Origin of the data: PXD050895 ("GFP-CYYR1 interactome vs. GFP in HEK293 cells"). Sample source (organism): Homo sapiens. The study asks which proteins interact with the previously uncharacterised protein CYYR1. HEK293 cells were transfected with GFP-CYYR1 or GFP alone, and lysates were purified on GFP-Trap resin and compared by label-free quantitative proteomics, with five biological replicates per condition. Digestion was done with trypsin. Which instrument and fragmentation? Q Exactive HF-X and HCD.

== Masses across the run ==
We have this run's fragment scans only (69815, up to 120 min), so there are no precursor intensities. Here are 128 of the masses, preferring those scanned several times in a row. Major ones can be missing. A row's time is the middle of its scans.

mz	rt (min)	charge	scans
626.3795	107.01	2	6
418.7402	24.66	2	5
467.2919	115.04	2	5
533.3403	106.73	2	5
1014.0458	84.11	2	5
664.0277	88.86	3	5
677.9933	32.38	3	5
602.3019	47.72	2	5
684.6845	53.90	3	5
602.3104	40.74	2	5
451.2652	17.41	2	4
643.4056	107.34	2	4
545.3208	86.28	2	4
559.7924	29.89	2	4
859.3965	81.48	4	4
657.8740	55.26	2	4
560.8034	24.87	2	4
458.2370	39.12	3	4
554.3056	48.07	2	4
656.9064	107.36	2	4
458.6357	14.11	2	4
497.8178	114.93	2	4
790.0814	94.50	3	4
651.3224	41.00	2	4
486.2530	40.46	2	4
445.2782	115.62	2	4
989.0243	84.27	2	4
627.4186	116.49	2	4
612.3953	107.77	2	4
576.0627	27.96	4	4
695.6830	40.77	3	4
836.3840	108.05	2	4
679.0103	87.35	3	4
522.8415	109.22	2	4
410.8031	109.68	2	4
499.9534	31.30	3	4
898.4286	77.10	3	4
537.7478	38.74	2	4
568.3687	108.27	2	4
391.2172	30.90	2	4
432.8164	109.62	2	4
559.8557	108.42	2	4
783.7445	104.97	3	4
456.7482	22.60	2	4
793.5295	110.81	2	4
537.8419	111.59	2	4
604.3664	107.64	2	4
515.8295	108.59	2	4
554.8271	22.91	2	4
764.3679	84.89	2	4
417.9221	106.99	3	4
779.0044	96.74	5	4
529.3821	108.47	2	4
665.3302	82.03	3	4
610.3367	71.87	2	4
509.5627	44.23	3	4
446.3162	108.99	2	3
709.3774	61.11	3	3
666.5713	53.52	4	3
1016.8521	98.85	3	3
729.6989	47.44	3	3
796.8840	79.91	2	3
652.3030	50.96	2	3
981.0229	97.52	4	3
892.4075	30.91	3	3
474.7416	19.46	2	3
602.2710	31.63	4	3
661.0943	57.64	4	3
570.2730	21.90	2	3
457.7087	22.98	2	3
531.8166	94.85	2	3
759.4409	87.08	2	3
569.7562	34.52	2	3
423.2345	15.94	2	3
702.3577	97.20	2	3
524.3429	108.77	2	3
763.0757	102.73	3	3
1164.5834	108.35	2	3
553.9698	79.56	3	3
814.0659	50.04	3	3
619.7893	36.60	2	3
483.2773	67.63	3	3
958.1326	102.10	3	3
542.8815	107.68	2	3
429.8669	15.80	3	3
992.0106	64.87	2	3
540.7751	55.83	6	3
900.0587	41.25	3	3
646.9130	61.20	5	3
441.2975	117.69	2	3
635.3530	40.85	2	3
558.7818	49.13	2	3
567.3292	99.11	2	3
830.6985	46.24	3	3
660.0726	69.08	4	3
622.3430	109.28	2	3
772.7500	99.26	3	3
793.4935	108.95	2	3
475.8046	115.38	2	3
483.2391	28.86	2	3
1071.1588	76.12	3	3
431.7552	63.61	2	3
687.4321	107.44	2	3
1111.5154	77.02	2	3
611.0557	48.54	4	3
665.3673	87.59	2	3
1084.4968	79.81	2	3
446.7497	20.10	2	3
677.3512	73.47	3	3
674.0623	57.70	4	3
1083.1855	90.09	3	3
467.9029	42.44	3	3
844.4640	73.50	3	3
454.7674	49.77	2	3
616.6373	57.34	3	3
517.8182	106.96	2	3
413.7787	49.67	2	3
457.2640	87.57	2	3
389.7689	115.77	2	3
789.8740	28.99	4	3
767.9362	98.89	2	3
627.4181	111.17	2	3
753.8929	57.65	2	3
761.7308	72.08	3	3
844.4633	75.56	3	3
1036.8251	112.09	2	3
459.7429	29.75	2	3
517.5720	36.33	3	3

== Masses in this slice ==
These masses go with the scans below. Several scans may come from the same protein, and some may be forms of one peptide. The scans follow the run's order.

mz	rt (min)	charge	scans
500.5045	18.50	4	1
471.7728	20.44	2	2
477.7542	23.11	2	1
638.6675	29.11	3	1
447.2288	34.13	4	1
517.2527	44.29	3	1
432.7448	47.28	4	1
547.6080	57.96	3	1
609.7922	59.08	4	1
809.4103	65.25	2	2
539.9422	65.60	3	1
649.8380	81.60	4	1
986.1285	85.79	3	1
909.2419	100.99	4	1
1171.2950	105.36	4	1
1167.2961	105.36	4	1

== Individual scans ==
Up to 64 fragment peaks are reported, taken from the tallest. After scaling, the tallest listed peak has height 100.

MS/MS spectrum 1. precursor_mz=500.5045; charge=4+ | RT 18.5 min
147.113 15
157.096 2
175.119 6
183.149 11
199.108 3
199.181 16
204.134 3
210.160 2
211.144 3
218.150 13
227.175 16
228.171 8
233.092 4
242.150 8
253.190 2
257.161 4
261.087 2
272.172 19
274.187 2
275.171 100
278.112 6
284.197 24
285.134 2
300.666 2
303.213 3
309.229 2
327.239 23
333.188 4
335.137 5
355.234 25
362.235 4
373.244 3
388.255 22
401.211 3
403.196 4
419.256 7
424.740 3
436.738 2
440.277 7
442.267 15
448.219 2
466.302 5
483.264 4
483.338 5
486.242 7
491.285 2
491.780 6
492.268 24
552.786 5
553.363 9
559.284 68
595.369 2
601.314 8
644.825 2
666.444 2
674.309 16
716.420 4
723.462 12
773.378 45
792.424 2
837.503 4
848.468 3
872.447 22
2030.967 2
ID: SRQNPQSPPQDSSVTSKR
Probability correct: 90%
Interpreted peaks:
| m/z | ion |
|---|---|
| 175.119 | y1 |
| 303.213 | y2 |
| 401.211 | y11^3 |
| 448.219 | b8^2 |
| 486.242 | b4 |
| 552.786 | y10^2 |
| 601.314 | y11^2 |
| 644.825 | y12^2 |
Likely interfering peptide: YNGLIHRK [z=2] - y1 147.113, b2 278.112, b3 335.137, y5 666.444, y6 723.462, y7 837.503

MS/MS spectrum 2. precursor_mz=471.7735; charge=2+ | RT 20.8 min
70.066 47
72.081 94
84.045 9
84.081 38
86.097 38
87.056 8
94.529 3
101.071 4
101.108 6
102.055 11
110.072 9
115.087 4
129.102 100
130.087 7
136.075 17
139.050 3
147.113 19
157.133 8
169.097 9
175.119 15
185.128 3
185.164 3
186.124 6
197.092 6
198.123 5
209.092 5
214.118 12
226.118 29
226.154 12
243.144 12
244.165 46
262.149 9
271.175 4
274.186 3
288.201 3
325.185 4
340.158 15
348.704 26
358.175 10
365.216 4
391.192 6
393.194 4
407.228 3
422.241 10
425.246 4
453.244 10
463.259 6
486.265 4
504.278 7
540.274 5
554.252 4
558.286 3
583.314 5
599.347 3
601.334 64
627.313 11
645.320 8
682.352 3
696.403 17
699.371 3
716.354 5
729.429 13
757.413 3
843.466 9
ID: VNKPPYPK
Probability correct: 99%
Interpreted peaks:
| m/z | ion |
|---|---|
| 70.066 | P immonium |
| 72.081 | V immonium |
| 84.081 | K-NH3 immonium |
| 87.056 | N immonium |
| 101.108 | K immonium |
| 129.102 | y1-H2O |
| 130.087 | y1-NH3 |
| 136.075 | Y immonium |
| 147.113 | y1 |
| 186.124 | a2 |
| 197.092 | b2-NH3 |
| 214.118 | b2 |
| 243.144 | internal NK |
| 244.165 | y2 |
| 325.185 | b3-NH3 |
| 358.175 | internal PPY |
| 365.216 | y6^2 |
| 407.228 | y3 |
| 422.241 | y7^2 |
| 463.259 | precursor-NH3^2 |
| 504.278 | y4 |
| 601.334 | y5 |
| 682.352 | b6-NH3 |
| 699.371 | b6 |
| 729.429 | y6 |
| 843.466 | y7 |
Likely interfering peptide: KPASSSSAPQNIPK [z=3] - b2 226.154, b6 558.286, y5 599.347, b7 645.320, y6 696.403, b8 716.354

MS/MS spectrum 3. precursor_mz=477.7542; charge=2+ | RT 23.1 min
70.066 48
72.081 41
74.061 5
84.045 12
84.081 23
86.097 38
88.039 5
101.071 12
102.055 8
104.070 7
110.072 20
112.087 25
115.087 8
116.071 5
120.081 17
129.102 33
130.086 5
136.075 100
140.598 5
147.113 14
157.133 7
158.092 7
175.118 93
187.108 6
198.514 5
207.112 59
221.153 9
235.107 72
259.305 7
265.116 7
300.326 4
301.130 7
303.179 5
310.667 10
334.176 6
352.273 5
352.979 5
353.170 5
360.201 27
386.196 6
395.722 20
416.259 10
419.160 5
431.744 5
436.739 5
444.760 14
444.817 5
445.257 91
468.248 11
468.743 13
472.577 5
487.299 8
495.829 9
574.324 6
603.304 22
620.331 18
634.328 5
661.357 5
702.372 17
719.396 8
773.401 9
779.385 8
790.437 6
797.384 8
ID: YAVSMARR with an M+1 precursor
Probability correct: 90%
Interpreted peaks:
| m/z | ion |
|---|---|
| 72.081 | V immonium |
| 112.087 | R-NH3 immonium |
| 136.075 | Y immonium |
| 158.092 | y1-NH3 |
| 175.118 | y1 |
| 187.108 | internal VS |
| 207.112 | a2 |
| 235.107 | b2 |
| 310.667 | y5^2 |
| 334.176 | b3 |
| 360.201 | y6^2 |
| 395.722 | y7^2 |
| 468.248 | precursor-H2O^2 |
| 468.743 | precursor-NH3^2 |
| 603.304 | y5-NH3 |
| 620.331 | y5 |
| 702.372 | y6-NH3 |
| 719.396 | y6 |
| 773.401 | y7-NH3 |
| 779.385 | b7 |
| 790.437 | y7 |

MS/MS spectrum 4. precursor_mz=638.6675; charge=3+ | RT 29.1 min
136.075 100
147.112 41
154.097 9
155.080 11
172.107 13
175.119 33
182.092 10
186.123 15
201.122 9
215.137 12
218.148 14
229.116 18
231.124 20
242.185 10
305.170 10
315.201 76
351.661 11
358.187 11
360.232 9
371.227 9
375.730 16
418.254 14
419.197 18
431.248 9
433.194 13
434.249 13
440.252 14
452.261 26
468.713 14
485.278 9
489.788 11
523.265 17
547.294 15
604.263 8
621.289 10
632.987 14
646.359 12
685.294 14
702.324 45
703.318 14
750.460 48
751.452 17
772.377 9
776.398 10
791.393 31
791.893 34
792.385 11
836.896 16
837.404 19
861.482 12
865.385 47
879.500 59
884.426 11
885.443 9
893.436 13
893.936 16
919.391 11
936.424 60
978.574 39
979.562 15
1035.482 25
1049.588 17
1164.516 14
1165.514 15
ID: KLENCNYAVELGKHPAK
Probability correct: 99%
Interpreted peaks:
| m/z | ion |
|---|---|
| 136.075 | Y immonium |
| 147.112 | y1 |
| 186.123 | internal GK |
| 201.122 | y2-NH3 |
| 218.148 | y2 |
| 229.116 | internal VE |
| 242.185 | b2 |
| 315.201 | y3 |
| 351.661 | b6^2 |
| 371.227 | b3 |
| 375.730 | y7^2 |
| 431.248 | y8-H2O^2 |
| 433.194 | b7^2 |
| 434.249 | y4-H2O |
| 440.252 | y8^2 |
| 452.261 | y4 |
| 468.713 | b8^2 |
| 485.278 | b4 |
| 489.788 | y9^2 |
| 632.987 | precursor-NH3^3 |
| 685.294 | b6-NH3 |
| 702.324 | b6 |
| 750.460 | y7 |
| 772.377 | y14^2 |
| 791.393 | b14-H2O^2 |
| 791.893 | b14-NH3^2 |
| 836.896 | y15^2 |
| 837.404 | y15^2 isotope |
| 861.482 | y8-H2O |
| 865.385 | b7 |
| 879.500 | y8 |
| 884.426 | b16^2 |
| 893.436 | y16^2 |
| 893.936 | y16^2 isotope |
| 919.391 | b8-NH3 |
| 936.424 | b8 |
| 978.574 | y9 |
| 1035.482 | b9 |
| 1049.588 | y10 |
| 1164.516 | b10 |
| 1165.514 | b10 isotope |

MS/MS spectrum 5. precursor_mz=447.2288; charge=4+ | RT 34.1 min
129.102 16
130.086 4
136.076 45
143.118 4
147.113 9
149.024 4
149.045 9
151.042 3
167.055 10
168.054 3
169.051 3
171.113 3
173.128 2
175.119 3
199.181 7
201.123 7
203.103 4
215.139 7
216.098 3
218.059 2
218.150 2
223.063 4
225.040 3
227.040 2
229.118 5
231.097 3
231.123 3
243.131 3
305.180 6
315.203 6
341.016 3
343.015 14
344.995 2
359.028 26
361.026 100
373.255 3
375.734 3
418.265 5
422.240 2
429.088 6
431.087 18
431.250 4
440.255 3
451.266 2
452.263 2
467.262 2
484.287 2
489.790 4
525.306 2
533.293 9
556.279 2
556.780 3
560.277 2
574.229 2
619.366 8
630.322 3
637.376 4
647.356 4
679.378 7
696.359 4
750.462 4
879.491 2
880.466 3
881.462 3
Against scan 4, the neutral mass is about 128.09 Da lighter. Recurring here: scan 4's y1, y2, y3, y4, y7, y7^2, y8^2 and y9^2. Moved by the same mass: that scan's b3 to 243.131 (b2 here), b6 to 574.229 (b5 here).
ID: LENCNYAVELGKHPAK
Probability correct: 99%
Interpreted peaks:
| m/z | ion |
|---|---|
| 129.102 | y1-H2O |
| 130.086 | y1-NH3 |
| 136.076 | Y immonium |
| 147.113 | y1 |
| 201.123 | y2-NH3 |
| 215.139 | a2 |
| 218.150 | y2 |
| 243.131 | b2 |
| 315.203 | y3 |
| 375.734 | y7^2 |
| 431.250 | y8-H2O^2 |
| 440.255 | y8^2 |
| 452.263 | y4 |
| 489.790 | y9^2 |
| 525.306 | y10^2 |
| 574.229 | b5 |
| 637.376 | y6 |
| 750.462 | y7 |

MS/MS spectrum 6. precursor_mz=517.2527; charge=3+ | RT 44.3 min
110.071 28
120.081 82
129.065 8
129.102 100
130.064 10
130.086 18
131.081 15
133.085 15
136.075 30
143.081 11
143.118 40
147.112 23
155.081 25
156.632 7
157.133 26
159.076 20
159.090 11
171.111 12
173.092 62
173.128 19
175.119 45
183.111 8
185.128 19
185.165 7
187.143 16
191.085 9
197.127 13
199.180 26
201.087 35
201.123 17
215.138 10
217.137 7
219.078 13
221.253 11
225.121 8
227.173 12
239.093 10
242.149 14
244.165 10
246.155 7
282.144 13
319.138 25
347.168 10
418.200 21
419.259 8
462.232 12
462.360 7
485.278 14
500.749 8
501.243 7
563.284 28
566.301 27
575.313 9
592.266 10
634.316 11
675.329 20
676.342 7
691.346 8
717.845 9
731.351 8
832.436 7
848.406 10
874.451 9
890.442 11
ID: AESMLQQADKLGCR
Probability correct: 90%
Interpreted peaks:
| m/z | ion |
|---|---|
| 173.092 | a2 |
| 175.119 | y1 |
| 201.087 | b2 |
| 500.749 | y9-H2O^2 |
| 501.243 | y9-NH3^2 |
| 566.301 | y10^2 |
| 675.329 | y12^2 |
| 691.346 | y6 |
| 731.351 | y13-NH3^2 |
| 890.442 | y8 |

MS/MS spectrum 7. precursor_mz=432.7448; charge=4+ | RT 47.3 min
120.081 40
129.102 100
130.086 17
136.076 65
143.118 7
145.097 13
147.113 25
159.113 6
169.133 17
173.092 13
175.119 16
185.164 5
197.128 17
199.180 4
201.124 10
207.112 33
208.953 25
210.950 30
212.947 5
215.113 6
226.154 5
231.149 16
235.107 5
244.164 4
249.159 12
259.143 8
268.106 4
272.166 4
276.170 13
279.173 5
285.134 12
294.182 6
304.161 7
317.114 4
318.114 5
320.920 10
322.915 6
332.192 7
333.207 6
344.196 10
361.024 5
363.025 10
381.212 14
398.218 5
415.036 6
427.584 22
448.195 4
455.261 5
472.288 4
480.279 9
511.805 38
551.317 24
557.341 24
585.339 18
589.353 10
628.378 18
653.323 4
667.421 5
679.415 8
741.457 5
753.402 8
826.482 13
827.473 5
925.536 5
ID: AYFHLLNQIAPKGQK
Probability correct: 90%
Interpreted peaks:
| m/z | ion |
|---|---|
| 120.081 | F immonium |
| 129.102 | y1-H2O |
| 130.086 | y1-NH3 |
| 136.076 | Y immonium |
| 147.113 | y1 |
| 207.112 | a2 |
| 235.107 | b2 |
| 279.173 | y5^2 |
| 332.192 | y3 |
| 398.218 | internal FHL |
| 448.195 | internal YFH |
| 557.341 | y5 |
| 628.378 | y6 |
| 741.457 | y7 |
Likely interfering peptide: KFPVFKAVSFK [z=3] - b2 276.170, y2 294.182, y3 381.212, b4 472.288, y4 480.279, y5 551.317, y6 679.415, y7 826.482

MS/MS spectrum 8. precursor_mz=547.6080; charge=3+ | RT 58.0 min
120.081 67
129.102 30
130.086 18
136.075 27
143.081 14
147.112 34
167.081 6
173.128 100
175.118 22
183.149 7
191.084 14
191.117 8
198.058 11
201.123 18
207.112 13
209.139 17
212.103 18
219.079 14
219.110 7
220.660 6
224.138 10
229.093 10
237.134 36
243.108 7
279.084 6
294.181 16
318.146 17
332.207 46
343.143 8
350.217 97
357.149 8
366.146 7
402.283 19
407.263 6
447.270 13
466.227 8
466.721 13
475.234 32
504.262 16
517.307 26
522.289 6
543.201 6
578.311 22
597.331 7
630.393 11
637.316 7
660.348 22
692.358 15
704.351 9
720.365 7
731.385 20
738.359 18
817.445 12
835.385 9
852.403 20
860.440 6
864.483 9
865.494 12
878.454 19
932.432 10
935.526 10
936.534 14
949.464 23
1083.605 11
ID: HVIPMNPNTDDLFK
Probability correct: 99%
Interpreted peaks:
| m/z | ion |
|---|---|
| 120.081 | F immonium |
| 129.102 | y1-H2O |
| 130.086 | y1-NH3 |
| 147.112 | y1 |
| 209.139 | a2 |
| 212.103 | internal NP |
| 224.138 | b4^2 |
| 237.134 | b2 |
| 294.181 | y2 |
| 332.207 | b3-H2O |
| 343.143 | internal PMN |
| 350.217 | b3 |
| 407.263 | y3 |
| 447.270 | b4 |
| 466.227 | y8-H2O^2 |
| 466.721 | y8-NH3^2 |
| 475.234 | y8^2 |
| 522.289 | y4 |
| 543.201 | internal PNTDD |
| 578.311 | b5 |
| 637.316 | y5 |
| 692.358 | b6 |
| 738.359 | y6 |
| 835.385 | y7-NH3 |
| 852.403 | y7 |
| 932.432 | y8-NH3 |
| 949.464 | y8 |
Likely interfering peptide: SLNNQFASFIDKVR [z=3] - y1 175.118, b2 201.123, y3 402.283, y4 517.307, y5 630.393, y8 935.526

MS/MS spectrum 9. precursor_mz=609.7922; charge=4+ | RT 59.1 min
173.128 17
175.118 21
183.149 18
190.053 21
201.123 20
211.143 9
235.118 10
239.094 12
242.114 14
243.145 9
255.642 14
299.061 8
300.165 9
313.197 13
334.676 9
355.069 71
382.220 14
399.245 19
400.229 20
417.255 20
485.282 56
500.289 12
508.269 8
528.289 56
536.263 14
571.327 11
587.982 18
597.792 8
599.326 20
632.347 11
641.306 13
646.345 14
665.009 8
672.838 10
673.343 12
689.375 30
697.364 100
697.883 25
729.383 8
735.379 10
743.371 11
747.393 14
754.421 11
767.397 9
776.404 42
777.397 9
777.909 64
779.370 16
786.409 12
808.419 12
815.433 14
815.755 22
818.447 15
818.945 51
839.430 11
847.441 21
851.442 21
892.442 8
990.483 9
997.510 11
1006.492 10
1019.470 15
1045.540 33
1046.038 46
ID: EGEPRIDINMSGFNETDDLKR
Probability correct: 90%
Interpreted peaks:
| m/z | ion |
|---|---|
| 175.118 | y1 |
| 597.792 | y10^2 |
| 641.306 | y11^2 |
| 646.345 | y5 |
| 729.383 | y6-H2O |
| 747.393 | y6 |
| 779.370 | b7-H2O |
| 892.442 | b8-H2O |
| 990.483 | y8 |
| 1006.492 | b9-H2O |

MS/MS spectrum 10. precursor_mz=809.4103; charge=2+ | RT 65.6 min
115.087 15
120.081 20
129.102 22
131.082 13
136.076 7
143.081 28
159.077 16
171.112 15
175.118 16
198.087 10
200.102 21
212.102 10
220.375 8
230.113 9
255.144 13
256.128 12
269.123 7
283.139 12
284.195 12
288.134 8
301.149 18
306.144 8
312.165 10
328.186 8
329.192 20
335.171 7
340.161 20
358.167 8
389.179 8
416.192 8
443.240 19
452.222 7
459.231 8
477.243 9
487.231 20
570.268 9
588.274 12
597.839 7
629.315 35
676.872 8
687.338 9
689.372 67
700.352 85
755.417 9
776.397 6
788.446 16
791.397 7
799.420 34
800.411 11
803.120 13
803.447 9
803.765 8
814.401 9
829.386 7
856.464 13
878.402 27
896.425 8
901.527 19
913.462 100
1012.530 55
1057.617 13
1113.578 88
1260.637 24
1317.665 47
ID: AAGTGFTVNVAWNGPR
Probability correct: 99%
Interpreted peaks:
| m/z | ion |
|---|---|
| 115.087 | a2 |
| 120.081 | F immonium |
| 131.082 | internal GT-CO |
| 143.081 | b2 |
| 159.077 | internal GT |
| 171.112 | internal VA |
| 175.118 | y1 |
| 200.102 | b3 |
| 212.102 | internal AGT-H2O |
| 230.113 | internal AGT |
| 255.144 | y2-NH3 |
| 269.123 | internal NGP |
| 283.139 | b4-H2O |
| 288.134 | internal TGF-H2O |
| 301.149 | b4 |
| 306.144 | internal TGF |
| 312.165 | y3-NH3 |
| 329.192 | y3 |
| 340.161 | b5-H2O |
| 358.167 | b5 |
| 443.240 | y4 |
| 487.231 | b6-H2O |
| 588.274 | b7-H2O |
| 629.315 | y5 |
| 687.338 | b8-H2O |
| 700.352 | y6 |
| 799.420 | y7 |
| 800.411 | precursor-H2O^2 |
| 913.462 | y8 |
| 1012.530 | y9 |
| 1113.578 | y10 |
| 1260.637 | y11 |
| 1317.665 | y12 |

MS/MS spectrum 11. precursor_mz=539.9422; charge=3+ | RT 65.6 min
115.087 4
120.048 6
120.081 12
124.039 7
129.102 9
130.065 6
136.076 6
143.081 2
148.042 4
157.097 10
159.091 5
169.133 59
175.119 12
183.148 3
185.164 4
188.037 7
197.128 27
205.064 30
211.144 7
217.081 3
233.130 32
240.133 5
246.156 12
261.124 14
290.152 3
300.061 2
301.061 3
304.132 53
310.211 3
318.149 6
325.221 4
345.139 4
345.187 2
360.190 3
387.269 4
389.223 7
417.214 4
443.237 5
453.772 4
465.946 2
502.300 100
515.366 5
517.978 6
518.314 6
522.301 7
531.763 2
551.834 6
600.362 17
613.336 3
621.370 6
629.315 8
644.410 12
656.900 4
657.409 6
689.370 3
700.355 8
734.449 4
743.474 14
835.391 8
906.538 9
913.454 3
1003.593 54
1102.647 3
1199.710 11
The same neutral mass as scan 10, in a different charge state and at about the same time. Shared peaks include that scan's b2, y1, y4, y5, y6 and y8.
ID: AAGTGFTVNVAWNGPR
Probability correct: 90%
Interpreted peaks:
| m/z | ion |
|---|---|
| 115.087 | a2 |
| 120.081 | F immonium |
| 143.081 | b2 |
| 159.091 | W immonium |
| 175.119 | y1 |
| 443.237 | y4 |
| 629.315 | y5 |
| 700.355 | y6 |
| 913.454 | y8 |

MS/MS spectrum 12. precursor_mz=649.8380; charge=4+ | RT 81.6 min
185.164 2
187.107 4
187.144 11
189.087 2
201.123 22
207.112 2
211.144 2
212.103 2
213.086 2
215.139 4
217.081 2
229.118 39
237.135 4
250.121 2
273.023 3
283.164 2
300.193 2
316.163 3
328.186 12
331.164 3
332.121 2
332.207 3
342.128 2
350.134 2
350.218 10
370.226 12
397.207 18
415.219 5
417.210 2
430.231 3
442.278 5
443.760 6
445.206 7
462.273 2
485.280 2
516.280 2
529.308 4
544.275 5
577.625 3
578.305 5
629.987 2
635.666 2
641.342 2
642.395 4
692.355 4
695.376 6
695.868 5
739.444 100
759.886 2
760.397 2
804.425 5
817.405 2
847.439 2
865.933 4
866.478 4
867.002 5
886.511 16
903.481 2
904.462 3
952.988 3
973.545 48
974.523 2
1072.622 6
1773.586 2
Against scan 8, this peptide measures about 955.52 Da heavier. Shared peaks include that scan's b2, b3, b5 and b6. Moved by the same mass, divided by the ion's charge: that scan's y8^2 to 952.988 (y18^2 here).
ID: HVIPMNPNTDDLFKAVGDGIVLCK
Probability correct: 90%
Interpreted peaks:
| m/z | ion |
|---|---|
| 237.135 | b2 |
| 250.121 | y2 |
| 332.207 | b3-H2O |
| 350.218 | b3 |
| 462.273 | y4 |
| 578.305 | b5 |
| 635.666 | y18^3 |
| 692.355 | b6 |
| 804.425 | y8 |
| 817.405 | b23^3 |
| 847.439 | y16^2 |
| 903.481 | y9 |
| 904.462 | y17^2 |
| 952.988 | y18^2 |
| 974.523 | y10 |

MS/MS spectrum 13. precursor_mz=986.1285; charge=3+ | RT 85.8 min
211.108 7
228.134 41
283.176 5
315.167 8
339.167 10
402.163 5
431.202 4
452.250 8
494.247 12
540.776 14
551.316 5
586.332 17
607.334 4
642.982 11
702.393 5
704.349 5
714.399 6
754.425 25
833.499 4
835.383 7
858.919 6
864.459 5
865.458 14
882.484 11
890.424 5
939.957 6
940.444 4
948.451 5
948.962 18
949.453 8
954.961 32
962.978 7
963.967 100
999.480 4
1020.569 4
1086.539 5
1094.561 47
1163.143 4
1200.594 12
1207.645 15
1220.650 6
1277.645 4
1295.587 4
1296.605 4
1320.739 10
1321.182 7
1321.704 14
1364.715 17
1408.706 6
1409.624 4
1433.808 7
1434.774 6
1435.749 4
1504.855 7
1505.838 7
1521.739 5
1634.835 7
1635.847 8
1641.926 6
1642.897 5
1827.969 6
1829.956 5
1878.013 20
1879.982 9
ID: ASNWSTTGFGQGQGYTINVPWNQVGMR
Probability correct: 60%
Interpreted peaks:
| m/z | ion |
|---|---|
| 494.247 | y8^2 |
| 704.349 | y6 |
| 890.424 | y7 |
| 1086.539 | y9 |
| 1200.594 | y10 |
| 1634.835 | y14 |
| 1635.847 | y14 isotope |

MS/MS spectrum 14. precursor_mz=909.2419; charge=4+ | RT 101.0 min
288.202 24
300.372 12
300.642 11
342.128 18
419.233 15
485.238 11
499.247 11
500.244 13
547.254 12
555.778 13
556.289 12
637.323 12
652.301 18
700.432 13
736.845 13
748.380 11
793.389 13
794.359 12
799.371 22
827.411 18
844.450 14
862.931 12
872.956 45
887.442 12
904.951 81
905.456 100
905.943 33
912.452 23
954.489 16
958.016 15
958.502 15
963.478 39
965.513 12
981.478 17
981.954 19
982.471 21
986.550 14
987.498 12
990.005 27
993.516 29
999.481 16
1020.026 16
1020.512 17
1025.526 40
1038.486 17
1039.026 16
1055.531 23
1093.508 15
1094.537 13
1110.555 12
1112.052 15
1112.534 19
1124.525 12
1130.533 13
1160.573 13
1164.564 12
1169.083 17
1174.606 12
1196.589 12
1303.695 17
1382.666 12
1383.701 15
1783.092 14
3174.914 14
ID: KLTPFIIQENLNLALNSASAIGCHVVNIGAEDLR
Probability correct: 90%
Interpreted peaks:
| m/z | ion |
|---|---|
| 288.202 | y2 |
| 499.247 | y14^3 |
| 700.432 | b6 |
| 748.380 | y14^2 |
| 827.411 | y16^2 |
| 862.931 | y17^2 |
| 887.442 | y8 |
| 954.489 | b27^3 |
| 963.478 | y19^2 |
| 1020.026 | y20^2 |
| 1055.531 | y21^2 |
| 1112.052 | y22^2 |
| 1160.573 | y23-NH3^2 |
| 1169.083 | y23^2 |
| 1382.666 | y13 |

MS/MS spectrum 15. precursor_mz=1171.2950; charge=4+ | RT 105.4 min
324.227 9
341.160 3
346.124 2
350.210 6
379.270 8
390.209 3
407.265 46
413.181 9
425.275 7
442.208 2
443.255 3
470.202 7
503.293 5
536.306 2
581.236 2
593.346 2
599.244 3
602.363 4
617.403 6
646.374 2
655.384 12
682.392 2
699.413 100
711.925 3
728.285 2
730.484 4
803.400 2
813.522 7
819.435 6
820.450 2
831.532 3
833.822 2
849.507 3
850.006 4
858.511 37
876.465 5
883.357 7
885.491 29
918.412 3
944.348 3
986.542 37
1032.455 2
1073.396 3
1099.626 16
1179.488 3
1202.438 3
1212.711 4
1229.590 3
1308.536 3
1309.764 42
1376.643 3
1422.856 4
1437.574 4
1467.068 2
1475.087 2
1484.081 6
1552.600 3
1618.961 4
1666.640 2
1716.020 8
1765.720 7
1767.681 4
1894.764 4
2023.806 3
ID: STETVERDNM(ox)EEDNVEESEEEGPWEPPVLPILTWPVLQSR
Probability correct: 99%
Interpreted peaks:
| m/z | ion |
|---|---|
| 324.227 | internal LPI |
| 341.160 | internal GPW |
| 346.124 | internal EES |
| 350.210 | y6^2 |
| 390.209 | y3 |
| 407.265 | internal PPVL |
| 413.181 | internal PWE |
| 425.275 | internal PILT |
| 443.255 | y7^2 |
| 470.202 | internal EGPW |
| 503.293 | y4 |
| 581.236 | b10-H2O^2 |
| 602.363 | y5 |
| 617.403 | internal PPVLPI |
| 646.374 | y11-H2O^2 |
| 655.384 | y11^2 |
| 682.392 | y6-NH3 |
| 699.413 | y6 |
| 711.925 | y12^2 |
| 803.400 | b7 |
| 833.822 | b14^2 |
| 849.507 | y15-H2O^2 |
| 850.006 | y15-NH3^2 |
| 858.511 | y15^2 |
| 883.357 | b15^2 |
| 885.491 | y7 |
| 918.412 | b8 |
| 986.542 | y8 |
| 1032.455 | b9 |
| 1099.626 | y9 |
| 1179.488 | b10 |
| 1212.711 | y10 |
| 1308.536 | b11 |
| 1309.764 | y11 |
| 1422.856 | y12 |
| 1437.574 | b12 |
| 1475.087 | b25-H2O^2 |
| 1484.081 | b25^2 |
| 1552.600 | b13 |
| 1618.961 | y14 |
| 1666.640 | b14 |
| 1716.020 | y15 |
| 1765.720 | b15 |
| 1894.764 | b16 |
| 2023.806 | b17 |

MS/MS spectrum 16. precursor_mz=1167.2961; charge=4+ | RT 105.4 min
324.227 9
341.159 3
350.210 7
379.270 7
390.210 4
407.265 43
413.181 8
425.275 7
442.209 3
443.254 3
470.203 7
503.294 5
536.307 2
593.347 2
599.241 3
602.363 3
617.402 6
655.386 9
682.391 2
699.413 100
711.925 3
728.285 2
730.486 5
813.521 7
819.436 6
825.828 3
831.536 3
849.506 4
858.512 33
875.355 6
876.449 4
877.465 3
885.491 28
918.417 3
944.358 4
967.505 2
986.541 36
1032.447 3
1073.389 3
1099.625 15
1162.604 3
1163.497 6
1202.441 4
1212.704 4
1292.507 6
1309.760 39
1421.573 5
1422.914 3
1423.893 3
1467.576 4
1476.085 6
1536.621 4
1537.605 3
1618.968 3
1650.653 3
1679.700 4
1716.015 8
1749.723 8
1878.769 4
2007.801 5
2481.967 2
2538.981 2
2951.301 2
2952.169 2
Relative to scan 15, the neutral mass is about 16.00 Da lighter. The peaks in common include scan 15's y9, y10, y11, y11^2, y12^2, y14, y15 and y15^2. Moved by the same mass, divided by the ion's charge: that scan's b10 to 1163.497, b12 to 1421.573, b13 to 1536.621, b14 to 1650.653, b14^2 to 825.828.
ID: STETVERDNMEEDNVEESEEEGPWEPPVLPILTWPVLQSR
Probability correct: 99%
Interpreted peaks:
| m/z | ion |
|---|---|
| 324.227 | internal LPI |
| 341.159 | internal GPW |
| 350.210 | y6^2 |
| 390.210 | y3 |
| 407.265 | internal PPVL |
| 413.181 | internal PWE |
| 425.275 | internal PILT |
| 443.254 | y7^2 |
| 470.203 | internal EGPW |
| 503.294 | y4 |
| 602.363 | y5 |
| 617.402 | internal PPVLPI |
| 655.386 | y11^2 |
| 682.391 | y6-NH3 |
| 699.413 | y6 |
| 711.925 | y12^2 |
| 825.828 | b14^2 |
| 849.506 | y15-H2O^2 |
| 858.512 | y15^2 |
| 875.355 | b15^2 |
| 885.491 | y7 |
| 918.417 | b8 |
| 986.541 | y8 |
| 1032.447 | b9 |
| 1099.625 | y9 |
| 1163.497 | b10 |
| 1212.704 | y10 |
| 1309.760 | y11 |
| 1421.573 | b12 |
| 1467.576 | b25-NH3^2 |
| 1476.085 | b25^2 |
| 1536.621 | b13 |
| 1618.968 | y14 |
| 1650.653 | b14 |
| 1716.015 | y15 |
| 1749.723 | b15 |
| 1878.769 | b16 |
| 2007.801 | b17 |
| 2481.967 | b21 |
| 2538.981 | b22 |

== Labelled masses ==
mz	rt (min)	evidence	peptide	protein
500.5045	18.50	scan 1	SRQNPQSPPQDSSVTSKR	HDAC6
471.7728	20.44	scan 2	VNKPPYPK	PLS3 (or a close relative)
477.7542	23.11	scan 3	YAVSMARR with an M+1 precursor	PLS3
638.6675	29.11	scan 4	KLENCNYAVELGKHPAK	PLS3
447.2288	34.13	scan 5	LENCNYAVELGKHPAK	PLS3
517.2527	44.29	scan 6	AESMLQQADKLGCR	PLS3
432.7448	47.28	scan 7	AYFHLLNQIAPKGQK	PLS3
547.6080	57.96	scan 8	HVIPMNPNTDDLFK	PLS3
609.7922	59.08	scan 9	EGEPRIDINMSGFNETDDLKR	PLS3
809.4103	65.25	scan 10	AAGTGFTVNVAWNGPR	HDAC6
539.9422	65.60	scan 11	AAGTGFTVNVAWNGPR	HDAC6
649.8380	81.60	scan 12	HVIPMNPNTDDLFKAVGDGIVLCK	PLS3
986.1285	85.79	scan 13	ASNWSTTGFGQGQGYTINVPWNQVGMR (uncertain)	HDAC6, if the peptide is right
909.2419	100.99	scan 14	KLTPFIIQENLNLALNSASAIGCHVVNIGAEDLR	PLS3
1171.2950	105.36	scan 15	STETVERDNM(ox)EEDNVEESEEEGPWEPPVLPILTWPVLQSR	HDAC6
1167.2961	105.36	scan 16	STETVERDNMEEDNVEESEEEGPWEPPVLPILTWPVLQSR	HDAC6

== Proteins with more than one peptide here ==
- Scans 1, 10, 11, 15 and 16: 3 peptides of Protein deacetylase HDAC6 (HDAC6, Q9UBN7). These scans cover residues 16-33, 441-480 and 694-709 of its 1215 residues. Scan 13 may belong here too.
- Scans 2, 3, 4, 5, 6, 7, 8, 9, 12 and 14: 10 peptides of Plastin-3 (PLS3, P13797). These scans cover residues 145-168, 187-220, 301-350, 445-452, 459-475 and 588-595 of its 630 residues. 1 of the peptides could also come from a close relative.